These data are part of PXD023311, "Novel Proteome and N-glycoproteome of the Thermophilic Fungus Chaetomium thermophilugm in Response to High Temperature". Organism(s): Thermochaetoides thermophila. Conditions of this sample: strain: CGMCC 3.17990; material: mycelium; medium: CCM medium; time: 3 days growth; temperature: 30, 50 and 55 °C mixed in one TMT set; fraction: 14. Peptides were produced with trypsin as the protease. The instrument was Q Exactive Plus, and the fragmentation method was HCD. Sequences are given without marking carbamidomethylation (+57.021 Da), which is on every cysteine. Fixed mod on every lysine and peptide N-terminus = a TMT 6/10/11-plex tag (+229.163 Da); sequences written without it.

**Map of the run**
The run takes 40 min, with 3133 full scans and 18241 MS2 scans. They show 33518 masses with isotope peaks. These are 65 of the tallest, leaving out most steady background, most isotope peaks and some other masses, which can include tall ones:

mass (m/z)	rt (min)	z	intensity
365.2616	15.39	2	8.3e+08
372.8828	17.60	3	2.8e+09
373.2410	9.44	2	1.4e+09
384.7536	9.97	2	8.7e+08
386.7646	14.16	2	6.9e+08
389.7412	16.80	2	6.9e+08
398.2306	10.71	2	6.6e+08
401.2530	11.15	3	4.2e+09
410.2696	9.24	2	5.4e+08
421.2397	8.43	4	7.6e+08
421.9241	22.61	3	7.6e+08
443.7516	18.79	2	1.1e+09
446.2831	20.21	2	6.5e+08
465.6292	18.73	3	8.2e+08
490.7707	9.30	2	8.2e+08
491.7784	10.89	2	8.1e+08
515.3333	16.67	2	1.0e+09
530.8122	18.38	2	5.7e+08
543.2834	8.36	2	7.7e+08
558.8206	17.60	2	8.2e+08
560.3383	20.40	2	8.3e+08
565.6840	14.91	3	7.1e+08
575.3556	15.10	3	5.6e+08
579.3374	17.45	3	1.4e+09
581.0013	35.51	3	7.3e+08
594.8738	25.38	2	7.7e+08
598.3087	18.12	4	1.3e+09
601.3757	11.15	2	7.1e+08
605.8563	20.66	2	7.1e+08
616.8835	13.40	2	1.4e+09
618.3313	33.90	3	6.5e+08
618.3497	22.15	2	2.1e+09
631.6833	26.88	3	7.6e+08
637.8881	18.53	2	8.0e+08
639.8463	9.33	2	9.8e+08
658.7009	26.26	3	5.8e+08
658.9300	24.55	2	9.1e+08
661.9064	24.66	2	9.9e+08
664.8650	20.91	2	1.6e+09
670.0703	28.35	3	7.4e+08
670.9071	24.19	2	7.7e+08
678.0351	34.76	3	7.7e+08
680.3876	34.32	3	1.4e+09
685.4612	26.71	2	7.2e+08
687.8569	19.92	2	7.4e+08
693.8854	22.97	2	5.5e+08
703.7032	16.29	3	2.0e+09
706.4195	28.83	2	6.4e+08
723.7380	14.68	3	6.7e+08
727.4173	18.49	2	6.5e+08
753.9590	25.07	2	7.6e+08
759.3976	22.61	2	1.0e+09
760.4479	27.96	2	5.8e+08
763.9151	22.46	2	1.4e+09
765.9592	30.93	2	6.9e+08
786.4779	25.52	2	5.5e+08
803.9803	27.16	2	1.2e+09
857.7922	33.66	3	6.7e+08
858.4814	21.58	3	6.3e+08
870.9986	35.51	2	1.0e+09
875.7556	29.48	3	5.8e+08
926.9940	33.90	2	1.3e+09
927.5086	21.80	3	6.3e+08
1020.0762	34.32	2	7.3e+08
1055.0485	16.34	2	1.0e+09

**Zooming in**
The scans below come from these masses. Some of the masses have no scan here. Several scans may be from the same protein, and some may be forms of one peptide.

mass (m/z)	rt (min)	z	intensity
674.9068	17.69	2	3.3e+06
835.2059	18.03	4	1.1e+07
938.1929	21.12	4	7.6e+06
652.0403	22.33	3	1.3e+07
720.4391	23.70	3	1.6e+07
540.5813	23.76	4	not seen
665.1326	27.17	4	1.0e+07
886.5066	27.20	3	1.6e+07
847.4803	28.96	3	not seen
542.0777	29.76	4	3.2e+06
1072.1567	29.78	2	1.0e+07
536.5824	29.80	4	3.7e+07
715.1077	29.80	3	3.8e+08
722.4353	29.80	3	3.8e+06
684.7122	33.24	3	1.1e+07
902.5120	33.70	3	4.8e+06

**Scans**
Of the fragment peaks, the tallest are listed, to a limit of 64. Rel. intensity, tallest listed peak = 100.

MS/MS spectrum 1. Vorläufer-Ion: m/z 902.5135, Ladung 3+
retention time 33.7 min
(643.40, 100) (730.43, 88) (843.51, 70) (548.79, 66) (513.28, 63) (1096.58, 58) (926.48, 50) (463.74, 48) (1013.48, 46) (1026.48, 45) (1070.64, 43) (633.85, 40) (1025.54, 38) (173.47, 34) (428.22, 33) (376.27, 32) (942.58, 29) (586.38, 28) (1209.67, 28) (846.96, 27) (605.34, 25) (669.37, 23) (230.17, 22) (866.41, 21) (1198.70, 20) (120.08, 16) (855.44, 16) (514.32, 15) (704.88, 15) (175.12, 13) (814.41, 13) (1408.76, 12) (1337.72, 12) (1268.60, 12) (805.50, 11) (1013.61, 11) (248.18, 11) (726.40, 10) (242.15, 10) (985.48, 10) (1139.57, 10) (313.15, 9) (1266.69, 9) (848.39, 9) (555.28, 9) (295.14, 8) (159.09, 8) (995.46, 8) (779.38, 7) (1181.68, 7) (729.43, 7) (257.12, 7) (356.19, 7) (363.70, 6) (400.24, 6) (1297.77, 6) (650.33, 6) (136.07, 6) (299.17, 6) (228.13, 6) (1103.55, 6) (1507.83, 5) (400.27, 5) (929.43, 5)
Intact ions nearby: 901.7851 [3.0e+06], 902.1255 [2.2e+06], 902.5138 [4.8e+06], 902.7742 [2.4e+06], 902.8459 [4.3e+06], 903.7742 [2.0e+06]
Interpreted peaks:
y(1)+: 376.27
y(3)+: 586.38
y(4)+: 643.40
y(5)+: 730.43
y(6)+: 843.51
y(7)+: 942.58
y(8)+: 1013.61
y(9)+: 1070.64
y(10)+: 1198.70
y(11)+: 1297.77
b(2)+: 400.27
b(3)+: 514.32
b(5)+: 726.40
b(6)+: 855.44
b(7)+: 926.48
b(8)+: 1025.54
b(9)+: 1096.58
b(10)+: 1209.67
b(11)+: 1266.69
b(12)+: 1337.72
b(13)+: 1408.76
b(14)+: 1507.83
y(10)-NH3+: 1181.68
int VQ: 228.13
int AVA: 242.15
int QGA: 257.12
int AVQ: 299.17
int AVQG: 356.19
intact tag: 230.17
ID: AVNPDEAVAIGAAVQGAVLSGE(-18.01)VK (strong, 85%); none of these (very weak, 15%)
Source protein: Iron-sulfur cluster biogenesis chaperone, mitochondrial (CTHT_0033740, G0S5V3, Chaetomium thermophilum)

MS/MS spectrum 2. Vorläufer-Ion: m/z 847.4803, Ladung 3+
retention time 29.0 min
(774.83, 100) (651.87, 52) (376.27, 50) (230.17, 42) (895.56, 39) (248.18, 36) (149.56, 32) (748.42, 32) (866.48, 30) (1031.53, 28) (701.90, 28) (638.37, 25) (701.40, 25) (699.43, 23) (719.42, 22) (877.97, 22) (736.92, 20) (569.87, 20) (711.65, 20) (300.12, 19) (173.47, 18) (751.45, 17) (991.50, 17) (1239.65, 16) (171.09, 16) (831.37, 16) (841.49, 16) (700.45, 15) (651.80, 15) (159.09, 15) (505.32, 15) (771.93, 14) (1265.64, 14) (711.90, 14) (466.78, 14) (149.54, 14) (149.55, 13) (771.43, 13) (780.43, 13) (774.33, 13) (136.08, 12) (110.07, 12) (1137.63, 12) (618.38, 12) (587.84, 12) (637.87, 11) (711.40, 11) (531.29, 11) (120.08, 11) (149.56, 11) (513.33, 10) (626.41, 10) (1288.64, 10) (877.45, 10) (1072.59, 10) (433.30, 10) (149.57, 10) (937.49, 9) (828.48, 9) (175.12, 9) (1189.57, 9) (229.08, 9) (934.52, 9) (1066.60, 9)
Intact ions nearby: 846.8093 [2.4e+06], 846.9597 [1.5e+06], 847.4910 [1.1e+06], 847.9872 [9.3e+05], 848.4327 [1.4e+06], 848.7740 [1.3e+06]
Interpreted peaks:
y(1)+: 376.27
y(3)+: 638.37
y(4)+: 751.45
y(5)+: 866.48
y(7)+: 1066.60
y(8)+: 1137.63
b(4)++: 466.78
b(5)++: 531.29
b(6)++: 587.84
b(7)++: 651.87
b(8)++: 701.40
b(9)++: 736.92
b(10)++: 780.43
b(10)-H2O++: 771.43
F immonium: 120.08
intact tag: 230.17
b(8)++ 13C: 701.90
b(10)-H2O++ 13C: 771.93
ID: EKTDELQVASLN(+0.98)LFDK at M+2 (strong, 90%)
Source protein: Iron-sulfur cluster biogenesis chaperone, mitochondrial (CTHT_0033740, G0S5V3, Chaetomium thermophilum)

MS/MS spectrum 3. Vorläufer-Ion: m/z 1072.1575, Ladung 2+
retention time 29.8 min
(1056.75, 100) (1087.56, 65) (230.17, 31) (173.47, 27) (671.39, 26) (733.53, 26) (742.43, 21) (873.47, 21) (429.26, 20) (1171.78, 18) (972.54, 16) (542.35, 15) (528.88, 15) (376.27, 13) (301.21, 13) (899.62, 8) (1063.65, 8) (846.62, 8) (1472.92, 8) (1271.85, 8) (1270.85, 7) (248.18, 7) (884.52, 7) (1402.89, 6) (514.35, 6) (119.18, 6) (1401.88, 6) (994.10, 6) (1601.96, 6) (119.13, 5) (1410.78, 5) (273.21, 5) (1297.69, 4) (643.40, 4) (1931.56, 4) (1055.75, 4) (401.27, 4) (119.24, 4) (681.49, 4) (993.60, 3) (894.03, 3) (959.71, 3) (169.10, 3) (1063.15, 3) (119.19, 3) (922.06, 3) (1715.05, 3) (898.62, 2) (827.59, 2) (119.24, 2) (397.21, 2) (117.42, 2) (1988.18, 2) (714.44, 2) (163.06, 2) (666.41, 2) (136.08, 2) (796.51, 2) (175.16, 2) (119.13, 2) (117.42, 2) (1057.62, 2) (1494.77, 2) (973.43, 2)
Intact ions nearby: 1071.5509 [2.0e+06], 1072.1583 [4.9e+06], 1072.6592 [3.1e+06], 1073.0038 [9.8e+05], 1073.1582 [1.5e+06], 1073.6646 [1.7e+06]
Interpreted peaks:
y(1)+: 376.27
y(2)+: 733.53
y(3)+: 846.62
y(4)+: 959.71
y(5)+: 1056.75
y(6)+: 1171.78
y(7)+: 1270.85
y(8)+: 1401.88
y(9)+: 1472.92
y(10)+: 1601.96
y(11)+: 1715.05
y(12)++: 922.06
b(1)+: 301.21
b(2)+: 429.26
b(3)+: 542.35
b(4)+: 671.39
b(5)+: 742.43
b(6)+: 873.47
b(7)+: 972.54
b(8)+: 1087.56
b(10)+: 1297.69
b(11)+: 1410.78
b(12)++: 884.52
a(1)+: 273.21
a(2)+: 401.27
a(3)+: 514.35
a(4)+: 643.40
a(5)+: 714.44
prec-H2O++: 1063.15
prec-NH3++: 1063.65
int PLIK: 681.49
intact tag: 230.17
y(7)+ 13C: 1271.85
y(8)+ 13C: 1402.89
ID: AQLEAMVDPLIKK (very strong, 99%)
Source protein: Iron-sulfur cluster biogenesis chaperone, mitochondrial (CTHT_0033740, G0S5V3, Chaetomium thermophilum)

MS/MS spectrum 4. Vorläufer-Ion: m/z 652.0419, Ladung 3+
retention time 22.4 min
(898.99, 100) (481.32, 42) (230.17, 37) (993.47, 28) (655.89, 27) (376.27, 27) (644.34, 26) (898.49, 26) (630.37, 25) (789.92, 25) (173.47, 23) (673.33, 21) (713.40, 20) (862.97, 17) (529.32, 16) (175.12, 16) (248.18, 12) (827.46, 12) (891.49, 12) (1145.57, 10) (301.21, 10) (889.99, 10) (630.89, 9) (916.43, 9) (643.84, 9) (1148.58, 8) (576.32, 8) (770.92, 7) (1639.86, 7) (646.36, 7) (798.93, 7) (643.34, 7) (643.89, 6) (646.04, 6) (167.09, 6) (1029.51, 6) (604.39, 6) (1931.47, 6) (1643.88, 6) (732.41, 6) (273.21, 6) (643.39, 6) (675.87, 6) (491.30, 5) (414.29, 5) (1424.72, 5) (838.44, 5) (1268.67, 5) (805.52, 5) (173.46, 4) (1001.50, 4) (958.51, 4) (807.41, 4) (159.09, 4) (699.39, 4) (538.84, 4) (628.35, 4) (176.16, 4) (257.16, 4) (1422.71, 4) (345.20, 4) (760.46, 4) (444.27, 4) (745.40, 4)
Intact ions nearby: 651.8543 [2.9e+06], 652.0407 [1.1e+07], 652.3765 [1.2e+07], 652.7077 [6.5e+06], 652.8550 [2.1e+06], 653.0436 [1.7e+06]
Interpreted peaks:
y(1)+: 376.27
y(2)+: 491.30
y(3)+: 604.39
y(4)++: 481.32
y(5)++: 538.84
y(7)++: 655.89
y(8)++: 713.40
y(9)++: 770.92
y(10)++: 827.46
b(1)+: 301.21
b(2)+: 414.29
b(3)+: 529.32
b(4)+: 644.34
b(5)+: 807.41
b(7)+: 993.47
b(8)++: 675.87
b(9)++: 732.41
b(10)++: 789.92
a(1)+: 273.21
prec-H2O+++: 646.04
prec-NH3+++: 646.36
intact tag: 230.17
ID: ALN(+0.98)DYADKLDK (very strong, 99%)
Source protein: Iron-sulfur cluster biogenesis chaperone, mitochondrial (CTHT_0033740, G0S5V3, Chaetomium thermophilum)

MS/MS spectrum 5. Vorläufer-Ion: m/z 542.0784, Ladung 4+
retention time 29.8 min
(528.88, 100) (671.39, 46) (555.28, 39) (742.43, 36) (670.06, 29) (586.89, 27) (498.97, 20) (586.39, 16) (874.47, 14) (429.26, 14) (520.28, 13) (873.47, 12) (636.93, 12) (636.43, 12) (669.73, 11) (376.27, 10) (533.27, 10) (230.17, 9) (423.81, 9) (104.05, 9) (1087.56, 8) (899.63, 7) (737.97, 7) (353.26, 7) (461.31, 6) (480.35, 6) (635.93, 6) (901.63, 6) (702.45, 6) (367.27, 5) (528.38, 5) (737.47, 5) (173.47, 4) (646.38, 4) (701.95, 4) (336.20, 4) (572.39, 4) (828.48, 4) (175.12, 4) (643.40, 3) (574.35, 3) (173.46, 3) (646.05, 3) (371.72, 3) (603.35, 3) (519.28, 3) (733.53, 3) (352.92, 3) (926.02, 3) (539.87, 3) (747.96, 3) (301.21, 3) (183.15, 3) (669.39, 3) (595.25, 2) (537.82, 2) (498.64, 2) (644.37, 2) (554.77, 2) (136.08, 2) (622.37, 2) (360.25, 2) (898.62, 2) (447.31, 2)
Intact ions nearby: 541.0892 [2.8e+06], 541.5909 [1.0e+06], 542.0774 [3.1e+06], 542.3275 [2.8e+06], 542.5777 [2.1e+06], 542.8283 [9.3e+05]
Compared with scan 3, this peptide measures about 21.98 Da heavier. Shared peaks include that scan's b(1)+, b(2)+, b(4)+, b(5)+, b(6)+, y(1)+ and y(2)+.
Interpreted peaks:
y(1)+: 376.27
y(2)+: 733.53
y(2)++: 367.27
y(3)++: 423.81
y(4)++: 480.35
y(5)++: 528.88
y(5)+++: 352.92
y(9)++: 747.96
y(9)+++: 498.97
y(12)+++: 622.37
b(1)+: 301.21
b(2)+: 429.26
b(4)+: 671.39
b(5)+: 742.43
b(6)+: 873.47
a(4)+: 643.40
prec-NH3++++: 537.82
M immonium: 104.05
intact tag: 230.17
ID: AQLEAMVDPLIKK, carrying a sodium ion in place of a proton (+21.982 Da) at an undetermined site (strong, 90%)
Source protein: Iron-sulfur cluster biogenesis chaperone, mitochondrial (CTHT_0033740, G0S5V3, Chaetomium thermophilum)

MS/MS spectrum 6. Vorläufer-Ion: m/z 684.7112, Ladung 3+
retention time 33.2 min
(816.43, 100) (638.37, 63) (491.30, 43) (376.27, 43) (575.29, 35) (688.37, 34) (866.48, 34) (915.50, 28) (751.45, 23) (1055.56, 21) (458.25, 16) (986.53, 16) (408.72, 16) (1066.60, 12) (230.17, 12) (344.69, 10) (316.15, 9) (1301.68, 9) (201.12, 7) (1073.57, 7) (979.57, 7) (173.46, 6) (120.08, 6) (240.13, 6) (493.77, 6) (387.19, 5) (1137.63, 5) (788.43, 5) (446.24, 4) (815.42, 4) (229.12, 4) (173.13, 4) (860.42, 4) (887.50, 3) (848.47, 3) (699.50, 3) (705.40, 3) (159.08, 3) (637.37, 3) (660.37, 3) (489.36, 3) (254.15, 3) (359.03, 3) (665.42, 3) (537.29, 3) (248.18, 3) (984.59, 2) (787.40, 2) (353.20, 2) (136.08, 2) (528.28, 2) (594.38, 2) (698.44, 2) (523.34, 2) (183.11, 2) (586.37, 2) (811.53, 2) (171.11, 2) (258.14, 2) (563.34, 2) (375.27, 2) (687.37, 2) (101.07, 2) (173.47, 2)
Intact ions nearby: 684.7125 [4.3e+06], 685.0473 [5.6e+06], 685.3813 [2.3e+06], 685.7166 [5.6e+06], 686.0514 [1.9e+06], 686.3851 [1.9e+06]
Interpreted peaks:
y(1)+: 376.27
y(2)+: 491.30
y(3)+: 638.37
y(4)+: 751.45
y(5)+: 866.48
y(6)+: 979.57
y(7)+: 1066.60
y(8)+: 1137.63
b(2)+: 446.24
b(3)+: 575.29
b(4)+: 688.37
b(5)+: 816.43
b(6)+: 915.50
b(7)+: 986.53
b(8)+: 1073.57
b(10)+: 1301.68
y(5)-H2O+: 848.47
b(8)-H2O+: 1055.56
a(4)+: 660.37
a(5)+: 788.43
a(6)+: 887.50
int AS: 159.08
int VA: 171.11
int SL-CO: 173.13
int SL-H2O: 183.11
int SL: 201.12
int LN(+0.98): 229.12
int VAS-H2O: 240.13
int VAS: 258.14
int SLN(+0.98): 316.15
int ASLN(+0.98): 387.19
Q immonium: 101.07
F immonium: 120.08
intact tag: 230.17
ID: TDELQVASLN(+0.98)LFDK (very strong, 99%)
Source protein: Iron-sulfur cluster biogenesis chaperone, mitochondrial (CTHT_0033740, G0S5V3, Chaetomium thermophilum)

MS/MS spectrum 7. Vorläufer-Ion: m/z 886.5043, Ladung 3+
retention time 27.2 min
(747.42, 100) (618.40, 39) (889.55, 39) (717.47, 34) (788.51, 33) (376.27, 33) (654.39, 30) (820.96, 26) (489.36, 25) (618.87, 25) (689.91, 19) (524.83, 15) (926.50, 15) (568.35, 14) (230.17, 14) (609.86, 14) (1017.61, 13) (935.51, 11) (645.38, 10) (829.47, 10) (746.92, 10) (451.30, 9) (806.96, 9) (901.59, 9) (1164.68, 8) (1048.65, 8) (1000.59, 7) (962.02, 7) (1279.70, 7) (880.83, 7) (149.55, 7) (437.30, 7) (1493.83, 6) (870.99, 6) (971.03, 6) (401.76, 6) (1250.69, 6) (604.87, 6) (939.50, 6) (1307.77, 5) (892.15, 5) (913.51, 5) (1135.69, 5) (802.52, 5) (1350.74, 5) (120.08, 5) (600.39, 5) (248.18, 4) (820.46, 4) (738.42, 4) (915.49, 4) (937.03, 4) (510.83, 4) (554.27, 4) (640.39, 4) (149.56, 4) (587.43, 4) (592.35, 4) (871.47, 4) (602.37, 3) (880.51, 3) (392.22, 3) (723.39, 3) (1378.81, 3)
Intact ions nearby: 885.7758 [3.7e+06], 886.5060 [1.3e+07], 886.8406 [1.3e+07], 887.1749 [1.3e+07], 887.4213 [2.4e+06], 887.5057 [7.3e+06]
Interpreted peaks:
y(1)+: 376.27
y(2)+: 489.36
y(3)+: 618.40
y(4)+: 717.47
y(5)+: 788.51
y(6)+: 889.55
y(7)+: 1017.61
y(8)+: 1164.68
y(9)+: 1279.70
y(10)+: 1350.74
b(1)+: 587.43
b(3)+: 802.52
b(3)++: 401.76
b(4)+: 901.59
b(4)++: 451.30
b(5)+: 1048.65
b(5)++: 524.83
b(6)+: 1135.69
b(6)++: 568.35
b(7)++: 618.87
b(8)+: 1307.77
b(8)++: 654.39
b(9)+: 1378.81
b(9)++: 689.91
b(10)+: 1493.83
b(10)++: 747.42
b(11)++: 820.96
b(13)++: 935.51
b(14)++: 971.03
y(3)-H2O+: 600.39
y(7)-NH3+: 1000.59
b(7)-H2O++: 609.86
b(8)-H2O++: 645.38
b(10)-H2O++: 738.42
b(13)-H2O++: 926.50
b(14)-H2O++: 962.02
prec-H2O+++: 880.51
prec-NH3+++: 880.83
F immonium: 120.08
intact tag: 230.17
ID: KSQVFSTAADFQTAVEIK (very strong, 99%)
Source protein: Iron-sulfur cluster biogenesis chaperone, mitochondrial (CTHT_0033740, G0S5V3, Chaetomium thermophilum)

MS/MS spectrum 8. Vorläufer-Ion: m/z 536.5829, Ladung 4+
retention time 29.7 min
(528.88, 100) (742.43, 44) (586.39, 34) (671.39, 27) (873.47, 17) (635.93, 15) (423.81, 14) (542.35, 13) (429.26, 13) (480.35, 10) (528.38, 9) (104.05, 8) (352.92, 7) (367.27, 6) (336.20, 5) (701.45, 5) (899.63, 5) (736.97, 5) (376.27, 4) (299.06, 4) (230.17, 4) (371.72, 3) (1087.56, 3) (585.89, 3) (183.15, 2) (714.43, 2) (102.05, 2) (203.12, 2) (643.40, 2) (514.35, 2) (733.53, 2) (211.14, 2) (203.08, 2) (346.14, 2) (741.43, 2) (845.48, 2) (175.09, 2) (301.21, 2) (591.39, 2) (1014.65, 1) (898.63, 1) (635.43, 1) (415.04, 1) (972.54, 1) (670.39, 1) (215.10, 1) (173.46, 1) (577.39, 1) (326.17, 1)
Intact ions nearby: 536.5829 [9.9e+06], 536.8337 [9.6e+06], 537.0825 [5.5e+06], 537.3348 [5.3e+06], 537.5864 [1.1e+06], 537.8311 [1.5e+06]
Same neutral mass as scan 3, at another charge and at about the same time. Shared peaks include that scan's b(3)+, b(4)+, b(5)+, b(6)+, b(7)+, b(8)+, y(1)+ and y(2)+.
Interpreted peaks:
y(1)+: 376.27
y(2)+: 733.53
y(2)++: 367.27
y(3)++: 423.81
y(4)++: 480.35
y(5)++: 528.88
y(5)+++: 352.92
y(6)++: 586.39
y(7)++: 635.93
y(8)++: 701.45
y(9)++: 736.97
b(1)+: 301.21
b(2)+: 429.26
b(3)+: 542.35
b(4)+: 671.39
b(5)+: 742.43
b(6)+: 873.47
b(7)+: 972.54
b(8)+: 1087.56
y(6)-H2O++: 577.39
a(3)+: 514.35
a(4)+: 643.40
a(5)+: 714.43
a(6)+: 845.48
int AM-CO: 175.09
int PL-CO: 183.15
int AM: 203.08
int PL: 211.14
int VD: 215.10
int DPL: 326.17
int MVD: 346.14
E immonium: 102.05
M immonium: 104.05
intact tag: 230.17
ID: AQLEAMVDPLIKK (very strong, 99%)
Source protein: Iron-sulfur cluster biogenesis chaperone, mitochondrial (CTHT_0033740, G0S5V3, Chaetomium thermophilum)

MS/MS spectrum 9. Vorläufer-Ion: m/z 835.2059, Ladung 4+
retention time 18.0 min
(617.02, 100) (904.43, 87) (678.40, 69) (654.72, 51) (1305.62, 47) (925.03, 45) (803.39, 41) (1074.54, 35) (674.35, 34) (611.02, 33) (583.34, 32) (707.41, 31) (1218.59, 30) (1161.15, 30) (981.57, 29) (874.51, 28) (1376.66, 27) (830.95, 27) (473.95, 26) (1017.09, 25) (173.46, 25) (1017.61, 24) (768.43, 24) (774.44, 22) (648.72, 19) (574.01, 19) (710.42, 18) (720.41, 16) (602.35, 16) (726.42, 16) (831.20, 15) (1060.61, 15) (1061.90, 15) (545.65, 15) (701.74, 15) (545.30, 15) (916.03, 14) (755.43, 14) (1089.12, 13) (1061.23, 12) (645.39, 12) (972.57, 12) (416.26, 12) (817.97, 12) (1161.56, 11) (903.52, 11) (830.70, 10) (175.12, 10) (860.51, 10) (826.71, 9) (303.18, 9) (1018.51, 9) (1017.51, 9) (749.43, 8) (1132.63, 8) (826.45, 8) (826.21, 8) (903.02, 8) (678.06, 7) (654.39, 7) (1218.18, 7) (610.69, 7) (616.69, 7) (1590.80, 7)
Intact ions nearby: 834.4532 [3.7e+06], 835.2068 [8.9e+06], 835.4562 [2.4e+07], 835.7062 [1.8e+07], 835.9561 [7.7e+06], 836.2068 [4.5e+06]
Interpreted peaks:
y(1)+: 175.12
y(2)+: 303.18
y(3)+: 416.26
y(4)+: 545.30
y(5)+: 674.35
y(6)+: 803.39
y(7)+: 904.43
y(9)+: 1074.54
y(10)+: 1161.56
y(11)+: 1218.59
y(12)+: 1305.62
y(13)+: 1376.66
y(15)+: 1590.80
b(7)++: 710.42
b(7)+++: 473.95
b(9)++: 817.97
b(9)+++: 545.65
b(10)++: 874.51
b(10)+++: 583.34
b(11)++: 925.03
b(11)+++: 617.02
b(12)++: 981.57
b(12)+++: 654.72
b(13)++: 1017.09
b(13)+++: 678.40
b(14)++: 1060.61
b(14)+++: 707.41
b(15)++: 1089.12
b(15)+++: 726.42
b(16)++: 1132.63
b(16)+++: 755.43
b(17)++: 1161.15
b(17)+++: 774.44
b(11)-H2O++: 916.03
b(12)-H2O++: 972.57
prec-H2O++++: 830.70
prec-NH3++++: 830.95
prec-NH3++++ 13C: 831.20
ID: DKSTGKDQSITIASGSGLTEEEIQR (very strong, 99%)
Source protein: Iron-sulfur cluster biogenesis chaperone, mitochondrial (CTHT_0033740, G0S5V3, Chaetomium thermophilum)

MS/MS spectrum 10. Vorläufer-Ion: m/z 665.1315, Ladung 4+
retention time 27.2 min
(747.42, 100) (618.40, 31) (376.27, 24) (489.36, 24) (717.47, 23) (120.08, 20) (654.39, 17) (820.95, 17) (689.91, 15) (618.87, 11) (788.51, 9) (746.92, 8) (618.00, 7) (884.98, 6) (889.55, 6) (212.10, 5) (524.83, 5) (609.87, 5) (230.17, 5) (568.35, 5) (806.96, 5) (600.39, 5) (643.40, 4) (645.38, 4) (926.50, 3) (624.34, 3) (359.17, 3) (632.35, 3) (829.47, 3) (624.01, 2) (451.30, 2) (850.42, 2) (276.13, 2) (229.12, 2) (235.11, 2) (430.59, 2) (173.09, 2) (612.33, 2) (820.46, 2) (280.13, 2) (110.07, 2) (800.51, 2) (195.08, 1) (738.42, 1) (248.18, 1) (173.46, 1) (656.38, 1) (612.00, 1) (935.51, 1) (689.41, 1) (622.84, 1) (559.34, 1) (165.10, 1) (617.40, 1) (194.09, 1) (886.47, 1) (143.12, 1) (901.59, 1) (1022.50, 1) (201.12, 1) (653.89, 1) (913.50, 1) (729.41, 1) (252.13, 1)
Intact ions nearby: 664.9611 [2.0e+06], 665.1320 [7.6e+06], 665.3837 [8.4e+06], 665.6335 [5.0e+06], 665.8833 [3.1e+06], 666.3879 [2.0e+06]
Same neutral mass as scan 7, at another charge and at about the same time. Recurring here: that scan's b(11)++, b(13)++, y(1)+, y(2)+, y(3)+, y(4)+, y(5)+ and y(6)+.
Interpreted peaks:
y(1)+: 376.27
y(2)+: 489.36
y(3)+: 618.40
y(4)+: 717.47
y(5)+: 788.51
y(6)+: 889.55
b(4)+: 901.59
b(4)++: 451.30
b(5)++: 524.83
b(6)++: 568.35
b(7)++: 618.87
b(8)++: 654.39
b(9)++: 689.91
b(10)++: 747.42
b(11)++: 820.95
b(12)++: 884.98
b(13)++: 935.51
y(3)-H2O+: 600.39
b(6)-H2O++: 559.34
b(7)-H2O++: 609.87
b(8)-H2O++: 645.38
b(10)-H2O++: 738.42
b(13)-H2O++: 926.50
int TA: 173.09
int VE-CO: 201.12
int VE: 229.12
int FS: 235.11
int FQ: 276.13
F immonium: 120.08
intact tag: 230.17
ID: KSQVFSTAADFQTAVEIK (very strong, 99%)
Source protein: Iron-sulfur cluster biogenesis chaperone, mitochondrial (CTHT_0033740, G0S5V3, Chaetomium thermophilum)

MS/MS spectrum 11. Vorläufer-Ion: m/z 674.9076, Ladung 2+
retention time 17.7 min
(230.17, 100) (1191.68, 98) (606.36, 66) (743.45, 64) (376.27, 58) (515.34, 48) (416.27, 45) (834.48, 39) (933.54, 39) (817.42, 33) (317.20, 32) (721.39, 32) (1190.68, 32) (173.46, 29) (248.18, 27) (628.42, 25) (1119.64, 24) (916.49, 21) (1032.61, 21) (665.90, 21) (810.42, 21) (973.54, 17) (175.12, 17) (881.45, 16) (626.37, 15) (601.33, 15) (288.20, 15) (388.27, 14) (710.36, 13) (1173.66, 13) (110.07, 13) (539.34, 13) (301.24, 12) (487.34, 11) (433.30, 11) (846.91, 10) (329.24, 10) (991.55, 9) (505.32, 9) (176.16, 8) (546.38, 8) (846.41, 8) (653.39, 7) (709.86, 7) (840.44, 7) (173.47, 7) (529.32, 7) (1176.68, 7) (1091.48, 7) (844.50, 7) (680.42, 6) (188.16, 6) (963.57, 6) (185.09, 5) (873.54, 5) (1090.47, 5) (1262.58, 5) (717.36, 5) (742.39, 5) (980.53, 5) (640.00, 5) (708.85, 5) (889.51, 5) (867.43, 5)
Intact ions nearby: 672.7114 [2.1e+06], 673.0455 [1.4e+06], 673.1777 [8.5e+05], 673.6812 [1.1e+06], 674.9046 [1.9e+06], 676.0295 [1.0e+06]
Interpreted peaks:
y(1)+: 376.27
y(2)+: 505.32
y(3)+: 606.36
y(4)+: 721.39
y(5)+: 834.48
y(6)+: 933.54
y(7)+: 1032.61
b(1)+: 317.20
b(2)+: 416.27
b(3)+: 515.34
b(4)+: 628.42
b(5)+: 743.45
b(6)+: 844.50
b(7)+: 973.54
a(2)+: 388.27
a(3)+: 487.34
prec-H2O++: 665.90
intact tag: 230.17
ID: SVVLDTEK (very strong, 99%)
Source protein: Iron-sulfur cluster biogenesis chaperone, mitochondrial (CTHT_0033740, G0S5V3, Chaetomium thermophilum)

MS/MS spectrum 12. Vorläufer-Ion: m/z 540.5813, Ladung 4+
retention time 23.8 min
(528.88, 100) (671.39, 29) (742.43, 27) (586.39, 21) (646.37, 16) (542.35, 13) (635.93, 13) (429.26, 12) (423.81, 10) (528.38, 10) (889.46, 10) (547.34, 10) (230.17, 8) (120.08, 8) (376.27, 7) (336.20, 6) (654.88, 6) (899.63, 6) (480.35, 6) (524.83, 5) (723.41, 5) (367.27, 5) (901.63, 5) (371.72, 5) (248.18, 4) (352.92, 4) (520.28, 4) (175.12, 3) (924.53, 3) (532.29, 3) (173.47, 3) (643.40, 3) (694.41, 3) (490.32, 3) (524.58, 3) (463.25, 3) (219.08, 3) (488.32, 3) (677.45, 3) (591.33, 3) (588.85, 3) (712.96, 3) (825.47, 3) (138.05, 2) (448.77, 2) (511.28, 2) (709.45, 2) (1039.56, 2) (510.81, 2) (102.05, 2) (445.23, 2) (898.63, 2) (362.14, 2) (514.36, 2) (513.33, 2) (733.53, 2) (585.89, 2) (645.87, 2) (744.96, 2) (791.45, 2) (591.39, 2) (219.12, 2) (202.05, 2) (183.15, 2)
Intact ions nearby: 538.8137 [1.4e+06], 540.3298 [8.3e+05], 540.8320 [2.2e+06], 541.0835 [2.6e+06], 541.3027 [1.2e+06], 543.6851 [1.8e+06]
Relative to scan 8, this peptide measures about 15.99 Da heavier. Shared peaks include scan 8's y(2)+, y(2)++, y(3)++, y(4)++, y(5)++, y(5)+++, y(6)++ and y(7)++. Moved by the same mass, divided by the ion's charge: that scan's b(6)+ to 889.46, y(8)++ to 709.45, y(9)++ to 744.96.
Interpreted peaks:
y(1)+: 376.27
y(2)+: 733.53
y(2)++: 367.27
y(3)++: 423.81
y(4)++: 480.35
y(5)++: 528.88
y(5)+++: 352.92
y(6)++: 586.39
y(7)++: 635.93
y(8)++: 709.45
y(9)++: 744.96
b(2)+: 429.26
b(3)+: 542.35
b(4)+: 671.39
b(5)+: 742.43
b(6)+: 889.46
y(8)-CH4SO++: 677.45
y(9)-CH4SO++: 712.96
b(6)-CH4SO+: 825.47
b(7)-CH4SO+: 924.53
b(8)-CH4SO+: 1039.56
a(3)+: 514.36
a(4)+: 643.40
prec-CH4SO++++: 524.58
int AM(+15.99): 219.08
int M(+15.99)VD: 362.14
E immonium: 102.05
intact tag: 230.17
prec-CH4SO++++ 13C: 524.83
ID: AQLEAM(+15.99)VDPLIKK (very strong, 99%)
Source protein: Iron-sulfur cluster biogenesis chaperone, mitochondrial (CTHT_0033740, G0S5V3, Chaetomium thermophilum)

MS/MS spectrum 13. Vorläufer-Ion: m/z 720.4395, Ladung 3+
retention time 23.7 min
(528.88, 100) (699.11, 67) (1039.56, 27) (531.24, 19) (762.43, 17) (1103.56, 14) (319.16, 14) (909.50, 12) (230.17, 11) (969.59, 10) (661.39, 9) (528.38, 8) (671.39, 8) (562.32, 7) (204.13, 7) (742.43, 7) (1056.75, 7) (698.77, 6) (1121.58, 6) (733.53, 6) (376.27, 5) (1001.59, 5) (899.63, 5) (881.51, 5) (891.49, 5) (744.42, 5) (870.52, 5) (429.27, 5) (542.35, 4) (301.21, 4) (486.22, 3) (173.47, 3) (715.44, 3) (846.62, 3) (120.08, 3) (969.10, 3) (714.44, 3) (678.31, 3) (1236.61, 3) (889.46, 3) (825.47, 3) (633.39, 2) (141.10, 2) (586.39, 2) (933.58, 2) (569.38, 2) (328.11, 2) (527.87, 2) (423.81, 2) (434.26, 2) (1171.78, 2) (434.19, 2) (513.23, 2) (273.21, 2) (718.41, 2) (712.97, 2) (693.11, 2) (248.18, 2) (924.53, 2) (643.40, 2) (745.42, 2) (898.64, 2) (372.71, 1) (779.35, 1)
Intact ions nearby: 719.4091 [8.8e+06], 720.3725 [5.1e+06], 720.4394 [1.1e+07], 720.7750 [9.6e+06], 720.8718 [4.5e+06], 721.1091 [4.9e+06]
Same neutral mass as scan 12, at another charge and at about the same time. The peaks in common include scan 12's b(4)+, b(5)+, b(6)+, y(1)+, y(2)+, y(3)++, y(5)++ and y(6)++.
Interpreted peaks:
y(1)+: 376.27
y(2)+: 733.53
y(3)+: 846.62
y(3)++: 423.81
y(5)+: 1056.75
y(5)++: 528.88
y(6)+: 1171.78
y(6)++: 586.39
b(1)+: 301.21
b(2)+: 429.27
b(3)+: 542.35
b(4)+: 671.39
b(5)+: 742.43
b(6)+: 889.46
b(8)+: 1103.56
b(6)-CH4SO+: 825.47
b(7)-CH4SO+: 924.53
b(8)-CH4SO+: 1039.56
a(1)+: 273.21
a(4)+: 643.40
prec-CH4SO+++: 699.11
prec-H2O+++: 714.44
intact tag: 230.17
ID: AQLEAM(+15.99)VDPLIKK (very strong, 99%)
Source protein: Iron-sulfur cluster biogenesis chaperone, mitochondrial (CTHT_0033740, G0S5V3, Chaetomium thermophilum)

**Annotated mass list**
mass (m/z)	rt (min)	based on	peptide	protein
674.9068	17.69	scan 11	SVVLDTEK	Iron-sulfur cluster biogenesis chaperone, mitochondrial (G0S5V3)
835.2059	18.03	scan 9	DKSTGKDQSITIASGSGLTEEEIQR	Iron-sulfur cluster biogenesis chaperone, mitochondrial (G0S5V3)
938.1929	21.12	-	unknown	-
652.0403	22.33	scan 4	ALN(+0.98)DYADKLDK	Iron-sulfur cluster biogenesis chaperone, mitochondrial (G0S5V3)
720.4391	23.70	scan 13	AQLEAM(+15.99)VDPLIKK	Iron-sulfur cluster biogenesis chaperone, mitochondrial (G0S5V3)
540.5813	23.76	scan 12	AQLEAM(+15.99)VDPLIKK	Iron-sulfur cluster biogenesis chaperone, mitochondrial (G0S5V3)
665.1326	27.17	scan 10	KSQVFSTAADFQTAVEIK	Iron-sulfur cluster biogenesis chaperone, mitochondrial (G0S5V3)
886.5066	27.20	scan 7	KSQVFSTAADFQTAVEIK	Iron-sulfur cluster biogenesis chaperone, mitochondrial (G0S5V3)
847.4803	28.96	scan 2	EKTDELQVASLN(+0.98)LFDK at M+2	Iron-sulfur cluster biogenesis chaperone, mitochondrial (G0S5V3)
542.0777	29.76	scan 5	AQLEAMVDPLIKK, carrying a sodium ion in place of a proton (+21.982 Da) at an undetermined site	Iron-sulfur cluster biogenesis chaperone, mitochondrial (G0S5V3)
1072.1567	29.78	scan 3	AQLEAMVDPLIKK	Iron-sulfur cluster biogenesis chaperone, mitochondrial (G0S5V3)
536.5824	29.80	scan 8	AQLEAMVDPLIKK	Iron-sulfur cluster biogenesis chaperone, mitochondrial (G0S5V3)
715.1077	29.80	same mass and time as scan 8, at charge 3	AQLEAMVDPLIKK	Iron-sulfur cluster biogenesis chaperone, mitochondrial (G0S5V3)
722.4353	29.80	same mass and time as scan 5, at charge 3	AQLEAMVDPLIKK plus a sodium ion in place of a proton (+21.982 Da), site not determined	Iron-sulfur cluster biogenesis chaperone, mitochondrial (G0S5V3)
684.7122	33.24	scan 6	TDELQVASLN(+0.98)LFDK	Iron-sulfur cluster biogenesis chaperone, mitochondrial (G0S5V3)
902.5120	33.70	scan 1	AVNPDEAVAIGAAVQGAVLSGE(-18.01)VK	Iron-sulfur cluster biogenesis chaperone, mitochondrial (G0S5V3)

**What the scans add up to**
- Scans 1, 2, 3, 4, 5, 6, 7, 8, 9, 10, 11, 12 and 13: 8 peptides of Iron-sulfur cluster biogenesis chaperone, mitochondrial (CTHT_0033740, G0S5V3, Chaetomium thermophilum). These scans cover residues 337-349, 398-421, 456-473, 524-548, 575-593 and 627-642 of its 663 residues.